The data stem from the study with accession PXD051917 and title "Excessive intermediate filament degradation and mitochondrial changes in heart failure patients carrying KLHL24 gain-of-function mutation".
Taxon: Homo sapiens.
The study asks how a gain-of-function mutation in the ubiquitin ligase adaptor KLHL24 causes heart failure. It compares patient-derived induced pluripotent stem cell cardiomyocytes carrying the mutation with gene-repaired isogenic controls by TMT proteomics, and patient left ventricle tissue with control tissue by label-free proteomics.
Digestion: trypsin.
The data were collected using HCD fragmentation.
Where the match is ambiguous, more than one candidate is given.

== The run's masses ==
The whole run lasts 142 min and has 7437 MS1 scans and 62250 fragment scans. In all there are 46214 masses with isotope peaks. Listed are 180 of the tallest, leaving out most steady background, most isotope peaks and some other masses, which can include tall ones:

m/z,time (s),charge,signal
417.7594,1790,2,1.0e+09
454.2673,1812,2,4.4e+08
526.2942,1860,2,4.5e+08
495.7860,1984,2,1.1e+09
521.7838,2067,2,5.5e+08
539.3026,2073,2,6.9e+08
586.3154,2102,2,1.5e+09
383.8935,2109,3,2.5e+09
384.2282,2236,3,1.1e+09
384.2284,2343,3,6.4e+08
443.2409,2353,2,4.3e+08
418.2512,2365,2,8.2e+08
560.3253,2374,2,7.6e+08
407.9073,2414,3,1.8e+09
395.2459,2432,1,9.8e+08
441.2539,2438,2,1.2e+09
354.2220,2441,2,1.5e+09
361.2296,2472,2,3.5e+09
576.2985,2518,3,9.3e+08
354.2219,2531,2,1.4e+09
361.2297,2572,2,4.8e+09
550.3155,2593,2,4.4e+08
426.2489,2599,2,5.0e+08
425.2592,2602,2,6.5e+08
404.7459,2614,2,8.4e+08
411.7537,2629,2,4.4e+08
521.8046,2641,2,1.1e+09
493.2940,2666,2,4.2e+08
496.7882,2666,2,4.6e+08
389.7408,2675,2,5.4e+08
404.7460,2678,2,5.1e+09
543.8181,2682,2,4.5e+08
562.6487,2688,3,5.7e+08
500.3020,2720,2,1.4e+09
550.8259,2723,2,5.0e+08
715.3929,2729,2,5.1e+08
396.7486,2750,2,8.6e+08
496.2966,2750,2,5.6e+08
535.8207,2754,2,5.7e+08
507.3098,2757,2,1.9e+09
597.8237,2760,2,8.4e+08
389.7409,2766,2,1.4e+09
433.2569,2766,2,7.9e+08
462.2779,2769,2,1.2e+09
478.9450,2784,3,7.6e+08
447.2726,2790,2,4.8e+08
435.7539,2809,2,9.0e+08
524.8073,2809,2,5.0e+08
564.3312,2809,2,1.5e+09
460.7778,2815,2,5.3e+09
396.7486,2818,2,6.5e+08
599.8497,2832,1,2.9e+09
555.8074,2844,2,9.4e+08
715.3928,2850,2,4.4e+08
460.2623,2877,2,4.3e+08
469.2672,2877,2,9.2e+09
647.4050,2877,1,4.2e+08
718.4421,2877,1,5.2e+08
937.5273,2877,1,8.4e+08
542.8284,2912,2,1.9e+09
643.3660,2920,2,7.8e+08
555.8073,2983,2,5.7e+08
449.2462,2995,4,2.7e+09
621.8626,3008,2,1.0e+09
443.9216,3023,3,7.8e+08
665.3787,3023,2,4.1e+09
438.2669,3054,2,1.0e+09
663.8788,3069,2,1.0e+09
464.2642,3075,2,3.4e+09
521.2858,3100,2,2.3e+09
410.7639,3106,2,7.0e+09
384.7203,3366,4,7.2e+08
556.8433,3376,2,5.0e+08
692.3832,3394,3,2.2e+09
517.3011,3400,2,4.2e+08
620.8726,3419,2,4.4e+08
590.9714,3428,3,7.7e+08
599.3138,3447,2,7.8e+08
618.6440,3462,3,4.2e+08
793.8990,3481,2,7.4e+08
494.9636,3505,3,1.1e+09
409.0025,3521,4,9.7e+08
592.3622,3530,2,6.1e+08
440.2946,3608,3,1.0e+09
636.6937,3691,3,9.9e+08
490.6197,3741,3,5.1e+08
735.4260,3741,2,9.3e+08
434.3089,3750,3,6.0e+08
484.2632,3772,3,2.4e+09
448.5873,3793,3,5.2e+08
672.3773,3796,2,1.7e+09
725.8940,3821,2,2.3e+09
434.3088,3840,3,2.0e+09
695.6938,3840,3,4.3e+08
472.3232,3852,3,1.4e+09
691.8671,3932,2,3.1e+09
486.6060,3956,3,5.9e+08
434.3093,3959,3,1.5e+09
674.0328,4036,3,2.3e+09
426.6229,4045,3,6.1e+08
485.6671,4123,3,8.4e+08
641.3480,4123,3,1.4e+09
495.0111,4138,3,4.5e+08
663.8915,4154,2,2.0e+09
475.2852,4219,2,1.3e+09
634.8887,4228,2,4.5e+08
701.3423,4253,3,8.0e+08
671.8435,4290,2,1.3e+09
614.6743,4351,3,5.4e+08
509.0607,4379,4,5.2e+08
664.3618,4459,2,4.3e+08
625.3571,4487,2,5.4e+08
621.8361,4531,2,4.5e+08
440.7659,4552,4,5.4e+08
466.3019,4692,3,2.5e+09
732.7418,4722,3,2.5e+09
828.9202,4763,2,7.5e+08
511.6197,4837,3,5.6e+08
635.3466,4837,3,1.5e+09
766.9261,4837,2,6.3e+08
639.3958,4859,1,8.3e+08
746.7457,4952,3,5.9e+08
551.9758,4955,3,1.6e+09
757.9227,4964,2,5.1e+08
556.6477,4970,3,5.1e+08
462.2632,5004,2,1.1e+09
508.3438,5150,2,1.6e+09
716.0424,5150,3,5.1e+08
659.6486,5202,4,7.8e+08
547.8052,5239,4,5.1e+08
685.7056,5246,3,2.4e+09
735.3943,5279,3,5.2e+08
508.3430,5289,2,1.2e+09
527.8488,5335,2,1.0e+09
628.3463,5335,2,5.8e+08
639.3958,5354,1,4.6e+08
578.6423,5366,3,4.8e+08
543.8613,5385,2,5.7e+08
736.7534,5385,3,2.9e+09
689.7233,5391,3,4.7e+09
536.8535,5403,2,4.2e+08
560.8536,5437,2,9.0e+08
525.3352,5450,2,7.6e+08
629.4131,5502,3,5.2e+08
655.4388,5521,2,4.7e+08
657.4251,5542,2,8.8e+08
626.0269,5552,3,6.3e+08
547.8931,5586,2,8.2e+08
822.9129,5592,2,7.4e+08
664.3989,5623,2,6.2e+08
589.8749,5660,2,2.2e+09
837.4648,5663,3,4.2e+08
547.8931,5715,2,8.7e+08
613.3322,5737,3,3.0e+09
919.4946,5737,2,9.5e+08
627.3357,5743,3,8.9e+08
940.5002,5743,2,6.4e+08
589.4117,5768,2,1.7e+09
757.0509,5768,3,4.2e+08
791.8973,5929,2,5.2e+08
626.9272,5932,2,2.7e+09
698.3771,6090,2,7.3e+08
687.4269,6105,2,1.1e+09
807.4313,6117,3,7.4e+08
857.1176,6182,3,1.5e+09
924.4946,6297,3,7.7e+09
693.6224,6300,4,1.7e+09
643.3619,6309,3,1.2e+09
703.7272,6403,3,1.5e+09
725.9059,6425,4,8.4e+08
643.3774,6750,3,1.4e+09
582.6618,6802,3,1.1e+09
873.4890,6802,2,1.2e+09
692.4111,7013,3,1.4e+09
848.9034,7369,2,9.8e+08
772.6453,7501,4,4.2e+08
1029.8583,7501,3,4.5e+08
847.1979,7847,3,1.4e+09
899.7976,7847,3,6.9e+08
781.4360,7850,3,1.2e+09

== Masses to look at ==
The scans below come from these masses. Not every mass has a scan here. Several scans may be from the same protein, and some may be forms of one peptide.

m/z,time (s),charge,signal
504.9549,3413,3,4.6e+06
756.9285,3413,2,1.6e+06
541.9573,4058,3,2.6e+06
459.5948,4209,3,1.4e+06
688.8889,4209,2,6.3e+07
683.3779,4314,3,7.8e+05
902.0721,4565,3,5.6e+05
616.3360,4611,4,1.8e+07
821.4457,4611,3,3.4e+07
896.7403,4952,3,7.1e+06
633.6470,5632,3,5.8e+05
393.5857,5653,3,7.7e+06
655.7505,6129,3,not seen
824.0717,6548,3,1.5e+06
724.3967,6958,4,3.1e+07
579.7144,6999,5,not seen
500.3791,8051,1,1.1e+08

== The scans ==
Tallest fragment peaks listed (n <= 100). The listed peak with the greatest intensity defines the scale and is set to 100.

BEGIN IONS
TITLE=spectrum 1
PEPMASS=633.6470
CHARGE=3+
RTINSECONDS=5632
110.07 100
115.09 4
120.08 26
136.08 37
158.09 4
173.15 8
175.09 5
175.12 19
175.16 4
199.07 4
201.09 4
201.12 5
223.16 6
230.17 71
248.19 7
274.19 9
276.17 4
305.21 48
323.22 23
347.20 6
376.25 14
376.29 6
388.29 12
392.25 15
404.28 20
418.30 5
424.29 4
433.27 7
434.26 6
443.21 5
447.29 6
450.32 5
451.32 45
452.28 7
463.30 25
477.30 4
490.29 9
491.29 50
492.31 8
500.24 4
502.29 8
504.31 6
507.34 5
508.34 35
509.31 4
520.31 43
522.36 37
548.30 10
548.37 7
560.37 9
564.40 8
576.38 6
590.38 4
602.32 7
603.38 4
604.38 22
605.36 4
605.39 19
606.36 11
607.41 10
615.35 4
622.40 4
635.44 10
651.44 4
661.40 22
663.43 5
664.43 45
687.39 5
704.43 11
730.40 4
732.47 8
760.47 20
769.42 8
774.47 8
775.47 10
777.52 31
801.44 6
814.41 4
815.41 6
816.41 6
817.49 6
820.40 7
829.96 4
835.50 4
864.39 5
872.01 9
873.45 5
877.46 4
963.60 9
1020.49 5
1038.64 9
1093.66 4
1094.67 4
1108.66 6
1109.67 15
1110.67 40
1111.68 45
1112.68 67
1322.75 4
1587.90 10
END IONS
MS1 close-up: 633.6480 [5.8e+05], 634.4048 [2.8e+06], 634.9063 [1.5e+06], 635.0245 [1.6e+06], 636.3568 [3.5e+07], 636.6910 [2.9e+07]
Putative peptide: (tmtpro)-QDLSEAMSMGELQR (prob. 90%)
From: ADP-ribosylation factor-like protein 10 (ARL10, Q8N8L6)
Peak labels:
cleaved tag 305.21
a2 520.31
y1 175.12
b2 548.30
y7 820.40
y5 602.32
b1 433.27
b4-H2O 730.40
b5 877.46
y1-NH3 158.09

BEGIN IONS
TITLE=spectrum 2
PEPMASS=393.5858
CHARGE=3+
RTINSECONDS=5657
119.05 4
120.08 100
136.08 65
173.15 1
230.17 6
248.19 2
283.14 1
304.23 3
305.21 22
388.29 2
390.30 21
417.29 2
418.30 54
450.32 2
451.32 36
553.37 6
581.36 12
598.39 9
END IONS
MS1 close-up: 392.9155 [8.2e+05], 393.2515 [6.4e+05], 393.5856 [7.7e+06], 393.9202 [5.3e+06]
Putative peptide: unknown

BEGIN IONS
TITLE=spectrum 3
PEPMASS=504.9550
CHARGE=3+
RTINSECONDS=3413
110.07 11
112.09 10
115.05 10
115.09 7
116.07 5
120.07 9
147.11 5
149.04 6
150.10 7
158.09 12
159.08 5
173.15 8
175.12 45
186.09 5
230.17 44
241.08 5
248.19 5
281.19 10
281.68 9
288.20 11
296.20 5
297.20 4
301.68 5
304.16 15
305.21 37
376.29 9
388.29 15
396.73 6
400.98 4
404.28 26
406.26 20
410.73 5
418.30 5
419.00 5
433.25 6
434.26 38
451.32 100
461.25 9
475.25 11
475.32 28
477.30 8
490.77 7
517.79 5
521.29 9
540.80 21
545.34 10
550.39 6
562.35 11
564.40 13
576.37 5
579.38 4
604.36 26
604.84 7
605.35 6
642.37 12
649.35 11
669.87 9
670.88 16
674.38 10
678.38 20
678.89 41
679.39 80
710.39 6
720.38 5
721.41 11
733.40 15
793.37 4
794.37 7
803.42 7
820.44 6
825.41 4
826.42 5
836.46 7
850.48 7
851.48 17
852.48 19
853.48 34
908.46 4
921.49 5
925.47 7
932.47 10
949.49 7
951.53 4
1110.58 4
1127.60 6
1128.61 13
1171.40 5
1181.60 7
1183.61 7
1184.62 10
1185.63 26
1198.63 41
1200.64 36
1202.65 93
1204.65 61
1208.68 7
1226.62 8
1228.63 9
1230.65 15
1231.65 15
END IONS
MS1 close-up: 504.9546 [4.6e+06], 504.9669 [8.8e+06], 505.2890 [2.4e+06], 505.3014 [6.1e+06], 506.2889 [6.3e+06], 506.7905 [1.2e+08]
Putative peptide: (tmtpro)-VAEESGGQK(tmtpro) (prob. 99%)
From: Proliferation marker protein Ki-67 (MKI67, P46013)
Peak labels:
y1 451.32
cleaved tag 305.21
b2 475.32
b1 404.28
b3 604.36
b4 733.40
y2-NH3 562.35
a1 376.29
y2-NH3++ 281.68
b5 820.44
a3 576.37
y2 579.38

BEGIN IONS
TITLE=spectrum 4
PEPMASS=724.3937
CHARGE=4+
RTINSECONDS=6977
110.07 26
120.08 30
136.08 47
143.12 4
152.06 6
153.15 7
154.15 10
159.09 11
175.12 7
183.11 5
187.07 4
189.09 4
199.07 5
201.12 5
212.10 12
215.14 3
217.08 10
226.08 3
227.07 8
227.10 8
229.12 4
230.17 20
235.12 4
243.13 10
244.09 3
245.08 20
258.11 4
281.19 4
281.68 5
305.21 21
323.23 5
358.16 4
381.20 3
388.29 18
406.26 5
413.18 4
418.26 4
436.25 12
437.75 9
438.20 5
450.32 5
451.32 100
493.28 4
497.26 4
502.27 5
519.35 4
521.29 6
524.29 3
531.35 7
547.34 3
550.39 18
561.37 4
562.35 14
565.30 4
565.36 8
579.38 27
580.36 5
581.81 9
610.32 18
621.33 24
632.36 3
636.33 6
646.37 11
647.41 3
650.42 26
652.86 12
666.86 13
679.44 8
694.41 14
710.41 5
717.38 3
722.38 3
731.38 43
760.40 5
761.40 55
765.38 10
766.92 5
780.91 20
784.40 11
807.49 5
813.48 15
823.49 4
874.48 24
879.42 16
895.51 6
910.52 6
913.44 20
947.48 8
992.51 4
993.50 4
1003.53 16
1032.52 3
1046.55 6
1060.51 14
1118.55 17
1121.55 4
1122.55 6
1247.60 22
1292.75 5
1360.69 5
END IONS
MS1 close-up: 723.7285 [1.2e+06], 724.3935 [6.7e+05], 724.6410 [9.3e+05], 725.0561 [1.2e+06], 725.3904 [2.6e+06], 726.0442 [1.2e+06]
Putative peptide: (tmtpro)-ELYLSHN(deam)GIEVIEGLENNNK(tmtpro) (prob. 98%)
From: Protein phosphatase 1 regulatory subunit 7 (PPP1R7, Q15435)
Peak labels:
y1 451.32
imm Y 136.08
b10++ 731.38
imm H 110.07
cleaved tag 305.21
b11++ 780.91
b8++ 610.32
b9++ 666.86
b7++ 581.81
y2 565.36
b5 910.52
b3 710.41
a1 406.26
b4 823.49
a2 519.35
b10-H2O++ 722.38
b2 547.34
b6++ 524.29

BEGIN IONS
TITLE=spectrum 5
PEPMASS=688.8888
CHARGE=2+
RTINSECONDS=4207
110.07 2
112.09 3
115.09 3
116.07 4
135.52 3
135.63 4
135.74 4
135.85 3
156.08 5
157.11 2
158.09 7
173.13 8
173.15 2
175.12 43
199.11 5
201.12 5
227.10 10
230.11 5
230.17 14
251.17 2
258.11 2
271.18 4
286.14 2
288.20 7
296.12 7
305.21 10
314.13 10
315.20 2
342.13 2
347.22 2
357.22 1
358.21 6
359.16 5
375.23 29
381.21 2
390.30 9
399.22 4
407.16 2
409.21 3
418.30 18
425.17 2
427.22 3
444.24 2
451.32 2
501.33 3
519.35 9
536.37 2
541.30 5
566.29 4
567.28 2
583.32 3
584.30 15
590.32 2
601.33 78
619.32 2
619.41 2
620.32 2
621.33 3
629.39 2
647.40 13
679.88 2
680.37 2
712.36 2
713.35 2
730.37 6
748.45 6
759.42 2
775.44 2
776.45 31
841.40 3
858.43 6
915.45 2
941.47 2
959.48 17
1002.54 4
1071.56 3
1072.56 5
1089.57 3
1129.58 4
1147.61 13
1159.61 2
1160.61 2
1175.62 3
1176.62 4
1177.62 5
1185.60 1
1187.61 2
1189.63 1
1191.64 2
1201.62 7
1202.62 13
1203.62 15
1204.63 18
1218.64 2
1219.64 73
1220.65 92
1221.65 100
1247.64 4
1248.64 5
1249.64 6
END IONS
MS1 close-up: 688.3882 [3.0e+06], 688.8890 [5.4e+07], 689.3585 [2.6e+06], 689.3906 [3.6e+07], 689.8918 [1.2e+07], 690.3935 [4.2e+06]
Putative peptide: (tmtpro)-LTQEPESIR (prob. 99%)
From: Clathrin light chain B (CLTB, P09497)
Peak labels:
y5 601.33
y1 175.12
b4 776.45
y3 375.23
b1 418.30
y8 959.48
y5-NH3 584.30
b3 647.40
cleaved tag 305.21
int PES 314.13
a1 390.30
b2 519.35
int PES-H2O 296.12
y1-NH3 158.09
y2 288.20
y3-NH3 358.21
a4 748.45
y6 730.37
y7 858.43
int TQE 359.16
y2-NH3 271.18
b6 1002.54
imm R-NH3 112.09
int PESI 427.22
y7-NH3 841.40
y5-H2O 583.32
b2-H2O 501.33
b7-H2O 1071.56
b7 1089.57
prec-H2O++ 679.88
a3 619.41
y1-H2O 157.11
b4-NH3 759.42
b3-H2O 629.39
prec-NH3++ 680.37
y6-NH3 713.35
y8-H2O 941.47
y6-H2O 712.36
y3-H2O 357.22

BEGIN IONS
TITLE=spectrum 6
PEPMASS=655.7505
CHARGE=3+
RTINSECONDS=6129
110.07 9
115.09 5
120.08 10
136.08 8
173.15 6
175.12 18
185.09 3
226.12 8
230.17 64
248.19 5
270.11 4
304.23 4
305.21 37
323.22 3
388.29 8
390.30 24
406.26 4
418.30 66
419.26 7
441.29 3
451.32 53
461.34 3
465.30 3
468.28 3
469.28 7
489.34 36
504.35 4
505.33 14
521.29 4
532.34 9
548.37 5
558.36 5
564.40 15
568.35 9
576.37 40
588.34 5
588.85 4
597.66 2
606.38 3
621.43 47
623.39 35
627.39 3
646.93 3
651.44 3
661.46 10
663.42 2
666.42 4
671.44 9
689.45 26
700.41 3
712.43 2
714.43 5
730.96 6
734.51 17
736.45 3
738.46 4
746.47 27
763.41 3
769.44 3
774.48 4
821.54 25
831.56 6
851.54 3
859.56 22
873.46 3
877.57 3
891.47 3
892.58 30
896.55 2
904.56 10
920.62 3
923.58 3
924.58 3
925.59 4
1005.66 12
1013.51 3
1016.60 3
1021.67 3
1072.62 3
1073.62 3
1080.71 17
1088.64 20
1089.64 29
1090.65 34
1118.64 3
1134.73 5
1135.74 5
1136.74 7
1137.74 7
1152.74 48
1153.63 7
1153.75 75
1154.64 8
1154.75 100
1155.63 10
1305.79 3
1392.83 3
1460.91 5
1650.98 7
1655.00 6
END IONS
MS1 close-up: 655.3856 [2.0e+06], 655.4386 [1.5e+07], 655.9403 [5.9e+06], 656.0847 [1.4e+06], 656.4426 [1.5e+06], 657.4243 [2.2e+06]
Putative peptide: (tmtpro)-LSPQTLTTIVK(tmtpro)R (prob. 90%)
From: Grancalcin (GCA, P28676)
Peak labels:
b1 418.30
cleaved tag 305.21
a1 390.30
y1 175.12
b2 505.33
y10++ 730.96
y10 1460.91
y11++ 774.48
y6 1021.67
y5 920.62
b4-H2O 712.43

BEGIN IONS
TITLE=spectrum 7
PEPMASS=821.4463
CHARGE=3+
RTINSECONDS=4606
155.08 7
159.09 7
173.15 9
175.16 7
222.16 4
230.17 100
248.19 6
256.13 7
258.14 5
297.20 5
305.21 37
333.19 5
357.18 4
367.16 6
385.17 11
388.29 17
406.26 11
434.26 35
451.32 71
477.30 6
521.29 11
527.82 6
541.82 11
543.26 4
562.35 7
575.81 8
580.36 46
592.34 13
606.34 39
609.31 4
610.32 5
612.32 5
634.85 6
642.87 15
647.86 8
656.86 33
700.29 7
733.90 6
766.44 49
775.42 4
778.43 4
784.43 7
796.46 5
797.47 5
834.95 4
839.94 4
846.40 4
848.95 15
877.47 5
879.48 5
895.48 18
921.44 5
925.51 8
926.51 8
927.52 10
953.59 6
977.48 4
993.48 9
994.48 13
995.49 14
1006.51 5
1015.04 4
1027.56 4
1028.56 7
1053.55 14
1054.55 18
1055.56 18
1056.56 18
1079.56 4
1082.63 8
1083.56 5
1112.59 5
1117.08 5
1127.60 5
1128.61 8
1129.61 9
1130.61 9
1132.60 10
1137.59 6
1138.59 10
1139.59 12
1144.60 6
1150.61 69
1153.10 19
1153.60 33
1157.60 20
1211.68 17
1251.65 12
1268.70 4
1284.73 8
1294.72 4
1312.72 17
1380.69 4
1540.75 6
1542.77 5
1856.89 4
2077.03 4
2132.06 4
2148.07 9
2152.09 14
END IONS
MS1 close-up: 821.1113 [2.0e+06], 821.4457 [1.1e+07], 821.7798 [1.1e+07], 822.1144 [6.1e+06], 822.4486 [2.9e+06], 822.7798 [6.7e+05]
Putative peptide: (tmtpro)-ESK(tmtpro)EETPGTEWEK(tmtpro) (prob. 99%)
From: Clathrin light chain B (CLTB, P09497)
Peak labels:
y1 451.32
y7 1150.61
y3 766.44
y2 580.36
b5++ 606.34
cleaved tag 305.21
b1 434.26
b6++ 656.86
y6 M+3 1056.56
y6 M+2 1055.56
y6 M+1 1054.55
y4 895.48
b5 1211.68
b6 1312.72
b10++ 848.95
y6 1053.55
y8 1251.65
int ETPG 385.17
b4++ 541.82
b2 521.29
a1 406.26
y7-H2O 1132.60
b4 1082.63
b6-H2O++ 647.86
y7++ 575.81
a6 1284.73
y2-H2O 562.35
imm W 159.09
int PGTEWE 700.29
b9++ 784.43
int TPG 256.13
int PG 155.08
b3++ 477.30
b3 953.59
b8++ 733.90
y4-H2O 877.47
b12++ 1006.51
b6-H2O 1294.72
b9-H2O++ 775.42
b10-H2O++ 839.94
y12++ 1015.04
y9 1380.69
int TPGT 357.18
int SK(tmtpro)EE 778.43

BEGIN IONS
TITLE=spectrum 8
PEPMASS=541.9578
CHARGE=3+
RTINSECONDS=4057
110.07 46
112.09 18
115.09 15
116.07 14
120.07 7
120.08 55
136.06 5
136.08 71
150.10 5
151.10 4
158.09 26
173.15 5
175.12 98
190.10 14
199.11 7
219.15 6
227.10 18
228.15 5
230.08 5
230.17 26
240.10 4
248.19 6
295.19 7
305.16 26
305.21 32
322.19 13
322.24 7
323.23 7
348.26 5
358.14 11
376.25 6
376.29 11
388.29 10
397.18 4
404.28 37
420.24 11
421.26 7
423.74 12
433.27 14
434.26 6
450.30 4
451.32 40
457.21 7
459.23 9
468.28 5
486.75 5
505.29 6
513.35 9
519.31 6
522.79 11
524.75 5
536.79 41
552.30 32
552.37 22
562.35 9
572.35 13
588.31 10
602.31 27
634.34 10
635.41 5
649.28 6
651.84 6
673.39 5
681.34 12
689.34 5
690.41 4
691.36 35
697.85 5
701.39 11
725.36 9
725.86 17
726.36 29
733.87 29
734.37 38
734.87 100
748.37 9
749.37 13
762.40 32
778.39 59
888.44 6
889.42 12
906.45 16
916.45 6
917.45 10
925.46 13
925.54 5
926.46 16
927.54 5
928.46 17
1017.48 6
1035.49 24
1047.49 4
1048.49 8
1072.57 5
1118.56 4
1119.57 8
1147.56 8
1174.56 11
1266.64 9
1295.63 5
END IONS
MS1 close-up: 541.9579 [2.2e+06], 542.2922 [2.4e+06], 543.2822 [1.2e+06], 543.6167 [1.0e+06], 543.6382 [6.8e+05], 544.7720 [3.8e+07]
Putative peptide: (tmtpro)-QREQPEMVFR (prob. 99%)
From: Protein transport protein Sec24D (SEC24D, O94855)
Peak labels:
y1 175.12
y6 778.39
imm F 120.08
b6++ 536.79
y4 552.30
cleaved tag 305.21
b7++ 602.31
y1-NH3 158.09
y2-NH3 305.16
y8 1035.49
imm R-NH3 112.09
y7 906.45
b1 433.27
y2 322.19
b2-NH3 572.35
y5 681.34
b4++ 423.74
y7-NH3 889.42
int PEM 358.14
y9-NH3 1174.56
b3-NH3 701.39
y3 421.26
b2++ 295.19
int PEMV 457.21
y8-H2O 1017.48
b8++ 651.84
y7-H2O 888.44
b6 1072.57

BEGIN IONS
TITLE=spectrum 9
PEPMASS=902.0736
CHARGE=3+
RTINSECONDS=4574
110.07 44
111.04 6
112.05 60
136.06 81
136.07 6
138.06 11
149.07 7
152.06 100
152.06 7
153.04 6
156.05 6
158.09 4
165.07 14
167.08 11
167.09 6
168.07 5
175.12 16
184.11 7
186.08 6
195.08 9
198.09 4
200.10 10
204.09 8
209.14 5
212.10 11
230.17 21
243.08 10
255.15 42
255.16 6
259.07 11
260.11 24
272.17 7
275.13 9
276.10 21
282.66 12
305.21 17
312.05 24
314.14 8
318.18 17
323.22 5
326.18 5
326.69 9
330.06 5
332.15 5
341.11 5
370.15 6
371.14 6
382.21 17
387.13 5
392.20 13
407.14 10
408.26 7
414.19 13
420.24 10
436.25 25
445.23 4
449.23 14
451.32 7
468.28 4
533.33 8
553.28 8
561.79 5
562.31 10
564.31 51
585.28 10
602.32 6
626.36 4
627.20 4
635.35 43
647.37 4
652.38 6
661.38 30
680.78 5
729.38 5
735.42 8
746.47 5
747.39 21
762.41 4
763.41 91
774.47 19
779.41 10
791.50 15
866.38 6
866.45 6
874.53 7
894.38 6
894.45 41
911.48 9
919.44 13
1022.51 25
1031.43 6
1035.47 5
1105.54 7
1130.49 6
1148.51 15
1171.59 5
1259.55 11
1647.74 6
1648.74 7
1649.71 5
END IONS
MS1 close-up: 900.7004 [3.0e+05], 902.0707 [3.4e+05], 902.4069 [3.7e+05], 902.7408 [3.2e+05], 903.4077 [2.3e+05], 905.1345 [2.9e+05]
Putative peptide: (tmtpro)-MQAQMQM(ox)QMQGGDGDGGALGHHV (prob. 90%) or (tmtpro)-MQAQMQMQM(ox)QGGDGDGGALGHHV (prob. 5%)
Same sequence; the site is what is uncertain.
From: Septin-2 (SEPTIN2, Q15019)
Peak labels (best match):
b4 763.41
b2 564.31
imm H 110.07
b3 635.35
y2 255.15
b5 894.45
b6 1022.51
b1 436.25
y8 747.39
cleaved tag 305.21
y13 1148.51
y4 449.23
y3 392.20
y10 919.44
y14-NH3 1259.55
int MQM(ox) 407.14
y5 562.31
a4 735.42
b7-CH4SO 1105.54
a1 408.26
a5 866.45
y13-H2O 1130.49
int GHH 332.15
int LGHH 445.23

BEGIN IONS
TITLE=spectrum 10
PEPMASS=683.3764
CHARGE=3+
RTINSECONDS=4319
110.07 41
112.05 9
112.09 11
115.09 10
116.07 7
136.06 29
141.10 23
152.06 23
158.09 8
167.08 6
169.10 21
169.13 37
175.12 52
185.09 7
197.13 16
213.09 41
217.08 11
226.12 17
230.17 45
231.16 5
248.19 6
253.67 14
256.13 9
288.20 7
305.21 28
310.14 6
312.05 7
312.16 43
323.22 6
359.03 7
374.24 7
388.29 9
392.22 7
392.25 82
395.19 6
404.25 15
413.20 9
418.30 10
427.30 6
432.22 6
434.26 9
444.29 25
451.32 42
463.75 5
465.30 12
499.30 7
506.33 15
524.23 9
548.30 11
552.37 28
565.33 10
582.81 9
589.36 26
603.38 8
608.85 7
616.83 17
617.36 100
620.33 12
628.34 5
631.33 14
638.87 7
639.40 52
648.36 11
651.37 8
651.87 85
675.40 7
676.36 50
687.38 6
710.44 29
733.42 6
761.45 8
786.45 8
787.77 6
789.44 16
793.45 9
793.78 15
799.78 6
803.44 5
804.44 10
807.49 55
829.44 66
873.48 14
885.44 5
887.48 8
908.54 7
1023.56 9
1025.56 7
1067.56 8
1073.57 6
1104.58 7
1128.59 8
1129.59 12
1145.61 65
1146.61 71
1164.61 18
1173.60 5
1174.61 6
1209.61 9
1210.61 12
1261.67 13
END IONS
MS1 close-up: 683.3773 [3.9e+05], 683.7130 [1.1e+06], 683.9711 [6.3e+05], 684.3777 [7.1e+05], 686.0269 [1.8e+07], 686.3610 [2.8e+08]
Putative peptide: (tmtpro)-SPQPDPVDTPASTK(tmtpro) (prob. 99%)
From: Proliferation marker protein Ki-67 (MKI67, P46013)
Peak labels:
b3 617.36
b1 392.25
b5 829.44
y5 807.49
y3 639.40
int DPV 312.16
y1 451.32
y4 710.44
cleaved tag 305.21
y2 552.37
a3 589.36
y5++ 404.25
int PDPVD 524.23
y7 1023.56
int PVDT 413.20
int PAS 256.13
y6 908.54
b7 1025.56
int PDP 310.14

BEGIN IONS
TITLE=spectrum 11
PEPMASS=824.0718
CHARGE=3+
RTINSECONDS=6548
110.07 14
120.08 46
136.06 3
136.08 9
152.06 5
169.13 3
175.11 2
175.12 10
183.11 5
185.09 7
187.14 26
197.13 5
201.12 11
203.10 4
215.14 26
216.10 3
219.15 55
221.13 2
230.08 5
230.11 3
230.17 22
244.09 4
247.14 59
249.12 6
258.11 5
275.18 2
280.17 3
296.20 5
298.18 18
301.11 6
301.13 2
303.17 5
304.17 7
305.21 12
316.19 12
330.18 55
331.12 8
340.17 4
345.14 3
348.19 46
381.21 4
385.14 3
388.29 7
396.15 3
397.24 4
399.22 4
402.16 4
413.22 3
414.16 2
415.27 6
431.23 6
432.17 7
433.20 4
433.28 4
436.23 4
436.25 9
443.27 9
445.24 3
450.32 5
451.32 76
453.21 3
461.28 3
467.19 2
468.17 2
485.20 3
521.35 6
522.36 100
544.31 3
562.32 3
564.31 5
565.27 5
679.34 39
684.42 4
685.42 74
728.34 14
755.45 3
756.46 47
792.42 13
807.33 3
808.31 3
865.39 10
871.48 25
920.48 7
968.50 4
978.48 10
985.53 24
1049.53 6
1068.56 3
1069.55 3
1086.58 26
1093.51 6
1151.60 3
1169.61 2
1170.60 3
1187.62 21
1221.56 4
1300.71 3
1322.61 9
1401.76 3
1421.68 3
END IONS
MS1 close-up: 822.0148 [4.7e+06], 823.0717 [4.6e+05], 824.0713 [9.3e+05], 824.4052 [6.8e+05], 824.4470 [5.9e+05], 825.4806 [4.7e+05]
Putative peptide: (tmtpro)-MQDLQEVTQDLHYENFR (prob. 99%)
From: Septin-2 (SEPTIN2, Q15019)
Peak labels:
imm F 120.08
b3 679.34
imm H 110.07
y5 728.34
b4 792.42
cleaved tag 305.21
y7 978.48
y6 865.39
y1 175.12
y10 1322.61
b1 436.25
imm Y 136.08
b5 920.48
b6 1049.53
y8 1093.51
y4 565.27
b2 564.31
y3 436.23
y6++ 433.20
y9 1221.56
y11 1421.68

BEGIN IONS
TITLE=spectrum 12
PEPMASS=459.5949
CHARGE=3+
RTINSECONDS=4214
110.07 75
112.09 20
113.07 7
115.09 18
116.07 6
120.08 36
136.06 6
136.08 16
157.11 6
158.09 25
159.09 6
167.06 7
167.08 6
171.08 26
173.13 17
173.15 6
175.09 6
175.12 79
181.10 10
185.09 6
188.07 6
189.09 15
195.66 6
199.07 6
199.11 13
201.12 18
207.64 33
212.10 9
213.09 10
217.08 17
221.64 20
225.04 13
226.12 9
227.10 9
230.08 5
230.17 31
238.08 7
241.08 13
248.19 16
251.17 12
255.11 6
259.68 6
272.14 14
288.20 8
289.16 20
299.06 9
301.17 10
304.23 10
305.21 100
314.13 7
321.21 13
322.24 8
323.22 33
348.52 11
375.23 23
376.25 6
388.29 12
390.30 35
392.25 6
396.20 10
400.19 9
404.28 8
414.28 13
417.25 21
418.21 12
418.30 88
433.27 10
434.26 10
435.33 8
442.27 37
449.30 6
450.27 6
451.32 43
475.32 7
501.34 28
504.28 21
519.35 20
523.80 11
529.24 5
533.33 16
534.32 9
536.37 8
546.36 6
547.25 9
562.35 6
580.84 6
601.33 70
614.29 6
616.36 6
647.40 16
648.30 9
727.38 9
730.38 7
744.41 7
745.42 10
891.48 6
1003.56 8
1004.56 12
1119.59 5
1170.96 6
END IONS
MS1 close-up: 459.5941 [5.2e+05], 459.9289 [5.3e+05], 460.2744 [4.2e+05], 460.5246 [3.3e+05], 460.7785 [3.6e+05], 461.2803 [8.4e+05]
Same neutral mass as scan 5, in a different charge state and at about the same time. Shared peaks include that scan's b1, b2, b3, y1, y2, y3, y5 and y6.
Putative peptide: (tmtpro)-LTQEPESIR (prob. 99%)
From: Clathrin light chain B (CLTB, P09497)
Peak labels:
cleaved tag 305.21
b1 418.30
y1 175.12
y5 601.33
a1 390.30
b2-H2O 501.34
y1-NH3 158.09
y3 375.23
y4 504.28
imm R-NH3 112.09
b2 519.35
b3 647.40
y5++ 301.17
y2 288.20
y6 730.38
int PES 314.13
y1-H2O 157.11

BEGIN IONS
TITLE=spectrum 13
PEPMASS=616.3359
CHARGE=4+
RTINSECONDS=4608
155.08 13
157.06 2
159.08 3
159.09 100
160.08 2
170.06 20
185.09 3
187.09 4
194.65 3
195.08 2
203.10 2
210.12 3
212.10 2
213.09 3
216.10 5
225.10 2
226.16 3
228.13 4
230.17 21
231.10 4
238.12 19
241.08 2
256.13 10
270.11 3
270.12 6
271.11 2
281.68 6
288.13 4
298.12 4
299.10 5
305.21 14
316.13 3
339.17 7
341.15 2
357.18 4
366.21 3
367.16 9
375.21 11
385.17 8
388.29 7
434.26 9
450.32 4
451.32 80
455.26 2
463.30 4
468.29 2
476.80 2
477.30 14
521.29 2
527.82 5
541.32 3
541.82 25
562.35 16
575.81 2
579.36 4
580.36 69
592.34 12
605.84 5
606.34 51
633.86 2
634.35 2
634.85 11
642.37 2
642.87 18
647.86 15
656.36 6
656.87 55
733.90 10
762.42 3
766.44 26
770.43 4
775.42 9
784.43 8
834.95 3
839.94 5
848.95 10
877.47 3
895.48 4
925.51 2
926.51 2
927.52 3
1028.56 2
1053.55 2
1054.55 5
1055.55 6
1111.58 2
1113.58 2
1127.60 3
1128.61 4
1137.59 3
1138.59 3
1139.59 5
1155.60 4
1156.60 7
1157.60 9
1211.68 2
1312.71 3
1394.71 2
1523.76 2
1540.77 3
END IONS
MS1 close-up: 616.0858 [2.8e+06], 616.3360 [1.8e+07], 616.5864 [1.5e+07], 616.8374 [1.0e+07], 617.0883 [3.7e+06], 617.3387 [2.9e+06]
The same neutral mass as scan 7, at another charge and at about the same time. The peaks in common include scan 7's b9++, b10++, y1, y2, y3, y4, y6 and y7++.
Putative peptide: (tmtpro)-ESK(tmtpro)EETPGTEWEK(tmtpro) (prob. 99%)
From: Clathrin light chain B (CLTB, P09497)
Peak labels:
imm W 159.09
y1 451.32
y2 580.36
b6++ 656.87
b5++ 606.34
y3 766.44
b4++ 541.82
int TPG-H2O 238.12
y2-H2O 562.35
b6-H2O++ 647.86
b3++ 477.30
cleaved tag 305.21
int PG 155.08
y3-NH3++ 375.21
int TPG 256.13
b8++ 733.90
b10++ 848.95
b9-H2O++ 775.42
b1 434.26
int ETPG 385.17
b9++ 784.43
y2-H2O++ 281.68
b10-H2O++ 839.94
int EW-CO 288.13
int EW-H2O 298.12
int TPGT 357.18
int ET 231.10
y4 895.48
int ET-H2O 213.09
y1++ 226.16
y4-H2O 877.47
int EW 316.13
int GT 159.08
int ET-CO 203.10
b5 1211.68
b2 521.29
b3-H2O++ 468.29
y6 1053.55
y7++ 575.81

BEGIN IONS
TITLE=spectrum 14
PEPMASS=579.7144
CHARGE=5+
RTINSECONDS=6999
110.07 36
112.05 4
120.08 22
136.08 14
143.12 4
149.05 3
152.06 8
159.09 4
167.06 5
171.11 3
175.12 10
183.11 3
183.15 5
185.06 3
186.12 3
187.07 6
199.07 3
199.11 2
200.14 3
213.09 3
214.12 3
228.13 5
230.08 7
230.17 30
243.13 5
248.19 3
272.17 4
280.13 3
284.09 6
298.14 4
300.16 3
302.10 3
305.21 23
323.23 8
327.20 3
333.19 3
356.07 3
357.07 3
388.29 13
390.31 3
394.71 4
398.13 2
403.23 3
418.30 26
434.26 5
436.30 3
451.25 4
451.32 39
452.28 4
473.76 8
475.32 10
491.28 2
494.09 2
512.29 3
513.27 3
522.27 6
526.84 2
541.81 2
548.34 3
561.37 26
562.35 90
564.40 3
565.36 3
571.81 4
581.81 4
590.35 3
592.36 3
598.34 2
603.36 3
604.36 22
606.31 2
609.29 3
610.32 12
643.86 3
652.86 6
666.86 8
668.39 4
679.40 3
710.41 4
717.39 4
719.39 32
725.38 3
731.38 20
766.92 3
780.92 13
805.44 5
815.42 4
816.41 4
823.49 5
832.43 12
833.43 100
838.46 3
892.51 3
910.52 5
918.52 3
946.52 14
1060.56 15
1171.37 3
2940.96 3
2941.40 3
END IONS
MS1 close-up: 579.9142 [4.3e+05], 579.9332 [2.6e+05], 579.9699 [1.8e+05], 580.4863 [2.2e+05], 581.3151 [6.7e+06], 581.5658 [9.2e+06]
The same neutral mass as scan 4, in a different charge state and at about the same time. The peaks in common include scan 4's b5, b7++, b8++, b9++, b10++, b11++, y1 and y2.
Putative peptide: (tmtpro)-ELYLSHN(deam)GIEVIEGLENNNK(tmtpro) (prob. 95%)
From: Protein phosphatase 1 regulatory subunit 7 (PPP1R7, Q15435)
Peak labels:
y1 451.32
imm H 110.07
cleaved tag 305.21
b10++ 731.38
imm Y 136.08
b11++ 780.92
b8++ 610.32
b9++ 666.86
b4 823.49
b1 434.26
b5 910.52
b3 710.41
b7++ 581.81
y2 565.36
y12++ 838.46
int GIE 300.16
b5-H2O 892.51
y3 679.40
y2-NH3 548.34

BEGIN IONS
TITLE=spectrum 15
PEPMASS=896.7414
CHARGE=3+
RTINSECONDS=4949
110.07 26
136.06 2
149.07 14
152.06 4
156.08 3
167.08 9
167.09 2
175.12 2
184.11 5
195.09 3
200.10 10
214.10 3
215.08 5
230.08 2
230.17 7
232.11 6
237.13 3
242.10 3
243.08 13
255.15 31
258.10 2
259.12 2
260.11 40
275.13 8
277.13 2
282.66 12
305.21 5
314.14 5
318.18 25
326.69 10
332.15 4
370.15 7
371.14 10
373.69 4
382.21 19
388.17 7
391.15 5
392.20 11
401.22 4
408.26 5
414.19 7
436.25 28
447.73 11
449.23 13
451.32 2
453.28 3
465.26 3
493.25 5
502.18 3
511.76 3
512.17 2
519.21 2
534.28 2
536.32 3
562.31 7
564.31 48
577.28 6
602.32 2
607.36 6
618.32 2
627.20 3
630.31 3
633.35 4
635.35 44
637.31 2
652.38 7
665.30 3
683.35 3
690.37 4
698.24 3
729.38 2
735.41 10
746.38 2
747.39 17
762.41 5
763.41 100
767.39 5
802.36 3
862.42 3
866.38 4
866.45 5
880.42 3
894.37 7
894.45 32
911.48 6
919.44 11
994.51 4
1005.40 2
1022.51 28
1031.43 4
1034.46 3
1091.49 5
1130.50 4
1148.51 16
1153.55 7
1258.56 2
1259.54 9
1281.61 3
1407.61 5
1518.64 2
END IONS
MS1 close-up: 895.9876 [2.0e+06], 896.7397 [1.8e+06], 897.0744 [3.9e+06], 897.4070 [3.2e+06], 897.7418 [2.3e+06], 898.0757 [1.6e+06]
Relative to scan 9, the neutral mass is about 16.00 Da lighter. The peaks in common include that scan's b6, y2, y3, y4, y5, y8, y10 and y13.
Putative peptide: (tmtpro)-MQAQMQMQMQGGDGDGGALGHHV (prob. 99%)
From: Septin-2 (SEPTIN2, Q15019)
Peak labels:
b4 763.41
b2 564.31
b3 635.35
int QM 260.11
b5 894.45
y2 255.15
b1 436.25
b6 1022.51
imm H 110.07
y8 747.39
y13 1148.51
y4 449.23
y3 392.20
y10 919.44
int QA 200.10
a4 735.41
y14-NH3 1259.54
int HH 275.13
y5 562.31
b7 1153.55
int QMQ 388.17
int QM-CO 232.11
a3 607.36
y12 1091.49
int MQM 391.15
cleaved tag 305.21
a5 866.45
a1 408.26
y15 1407.61
y6 633.35
y13-H2O 1130.50
a6 994.51
y7 690.37
int GHH 332.15
b8 1281.61
a2 536.32
y2-H2O 237.13
y9 862.42
int GH 195.09
y11 1034.46
y14-H2O 1258.56
b3-NH3 618.32
b4-NH3 746.38
y16-NH3 1518.64
int GGD 230.08
int QMQM 519.21
int GH-CO 167.09

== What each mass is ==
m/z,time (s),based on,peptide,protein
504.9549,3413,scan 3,(tmtpro)-VAEESGGQK(tmtpro),MKI67
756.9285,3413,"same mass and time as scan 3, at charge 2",(tmtpro)-VAEESGGQK(tmtpro),MKI67
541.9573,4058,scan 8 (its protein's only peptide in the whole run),(tmtpro)-QREQPEMVFR,SEC24D (rests on one peptide)
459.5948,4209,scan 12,(tmtpro)-LTQEPESIR,CLTB
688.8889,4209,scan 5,(tmtpro)-LTQEPESIR,CLTB
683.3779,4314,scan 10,(tmtpro)-SPQPDPVDTPASTK(tmtpro),MKI67
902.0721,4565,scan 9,(tmtpro)-MQAQMQM(ox)QMQGGDGDGGALGHHV (site uncertain),SEPTIN2
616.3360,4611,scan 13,(tmtpro)-ESK(tmtpro)EETPGTEWEK(tmtpro),CLTB
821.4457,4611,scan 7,(tmtpro)-ESK(tmtpro)EETPGTEWEK(tmtpro),CLTB
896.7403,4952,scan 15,(tmtpro)-MQAQMQMQMQGGDGDGGALGHHV,SEPTIN2
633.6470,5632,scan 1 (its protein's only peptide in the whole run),(tmtpro)-QDLSEAMSMGELQR,ARL10 (rests on one peptide)
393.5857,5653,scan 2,unknown,-
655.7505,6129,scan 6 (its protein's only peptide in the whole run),(tmtpro)-LSPQTLTTIVK(tmtpro)R,GCA (rests on one peptide)
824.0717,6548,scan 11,(tmtpro)-MQDLQEVTQDLHYENFR,SEPTIN2
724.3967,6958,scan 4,(tmtpro)-ELYLSHN(deam)GIEVIEGLENNNK(tmtpro),PPP1R7
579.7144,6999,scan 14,(tmtpro)-ELYLSHN(deam)GIEVIEGLENNNK(tmtpro),PPP1R7
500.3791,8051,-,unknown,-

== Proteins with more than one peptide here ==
- Scans 3 and 10: 2 peptides of Proliferation marker protein Ki-67 (MKI67, P46013). These scans cover residues 2344-2357 and 3169-3177 of its 3256 residues.
- Scans 5, 7, 12 and 13: 2 peptides of Clathrin light chain B (CLTB, P09497). These scans cover residues 96-104 and 182-194 of its 229 residues.
- Scans 9, 11 and 15: 2 peptides of Septin-2 (SEPTIN2, Q15019). These scans cover residues 284-300 and 339-361 of its 361 residues.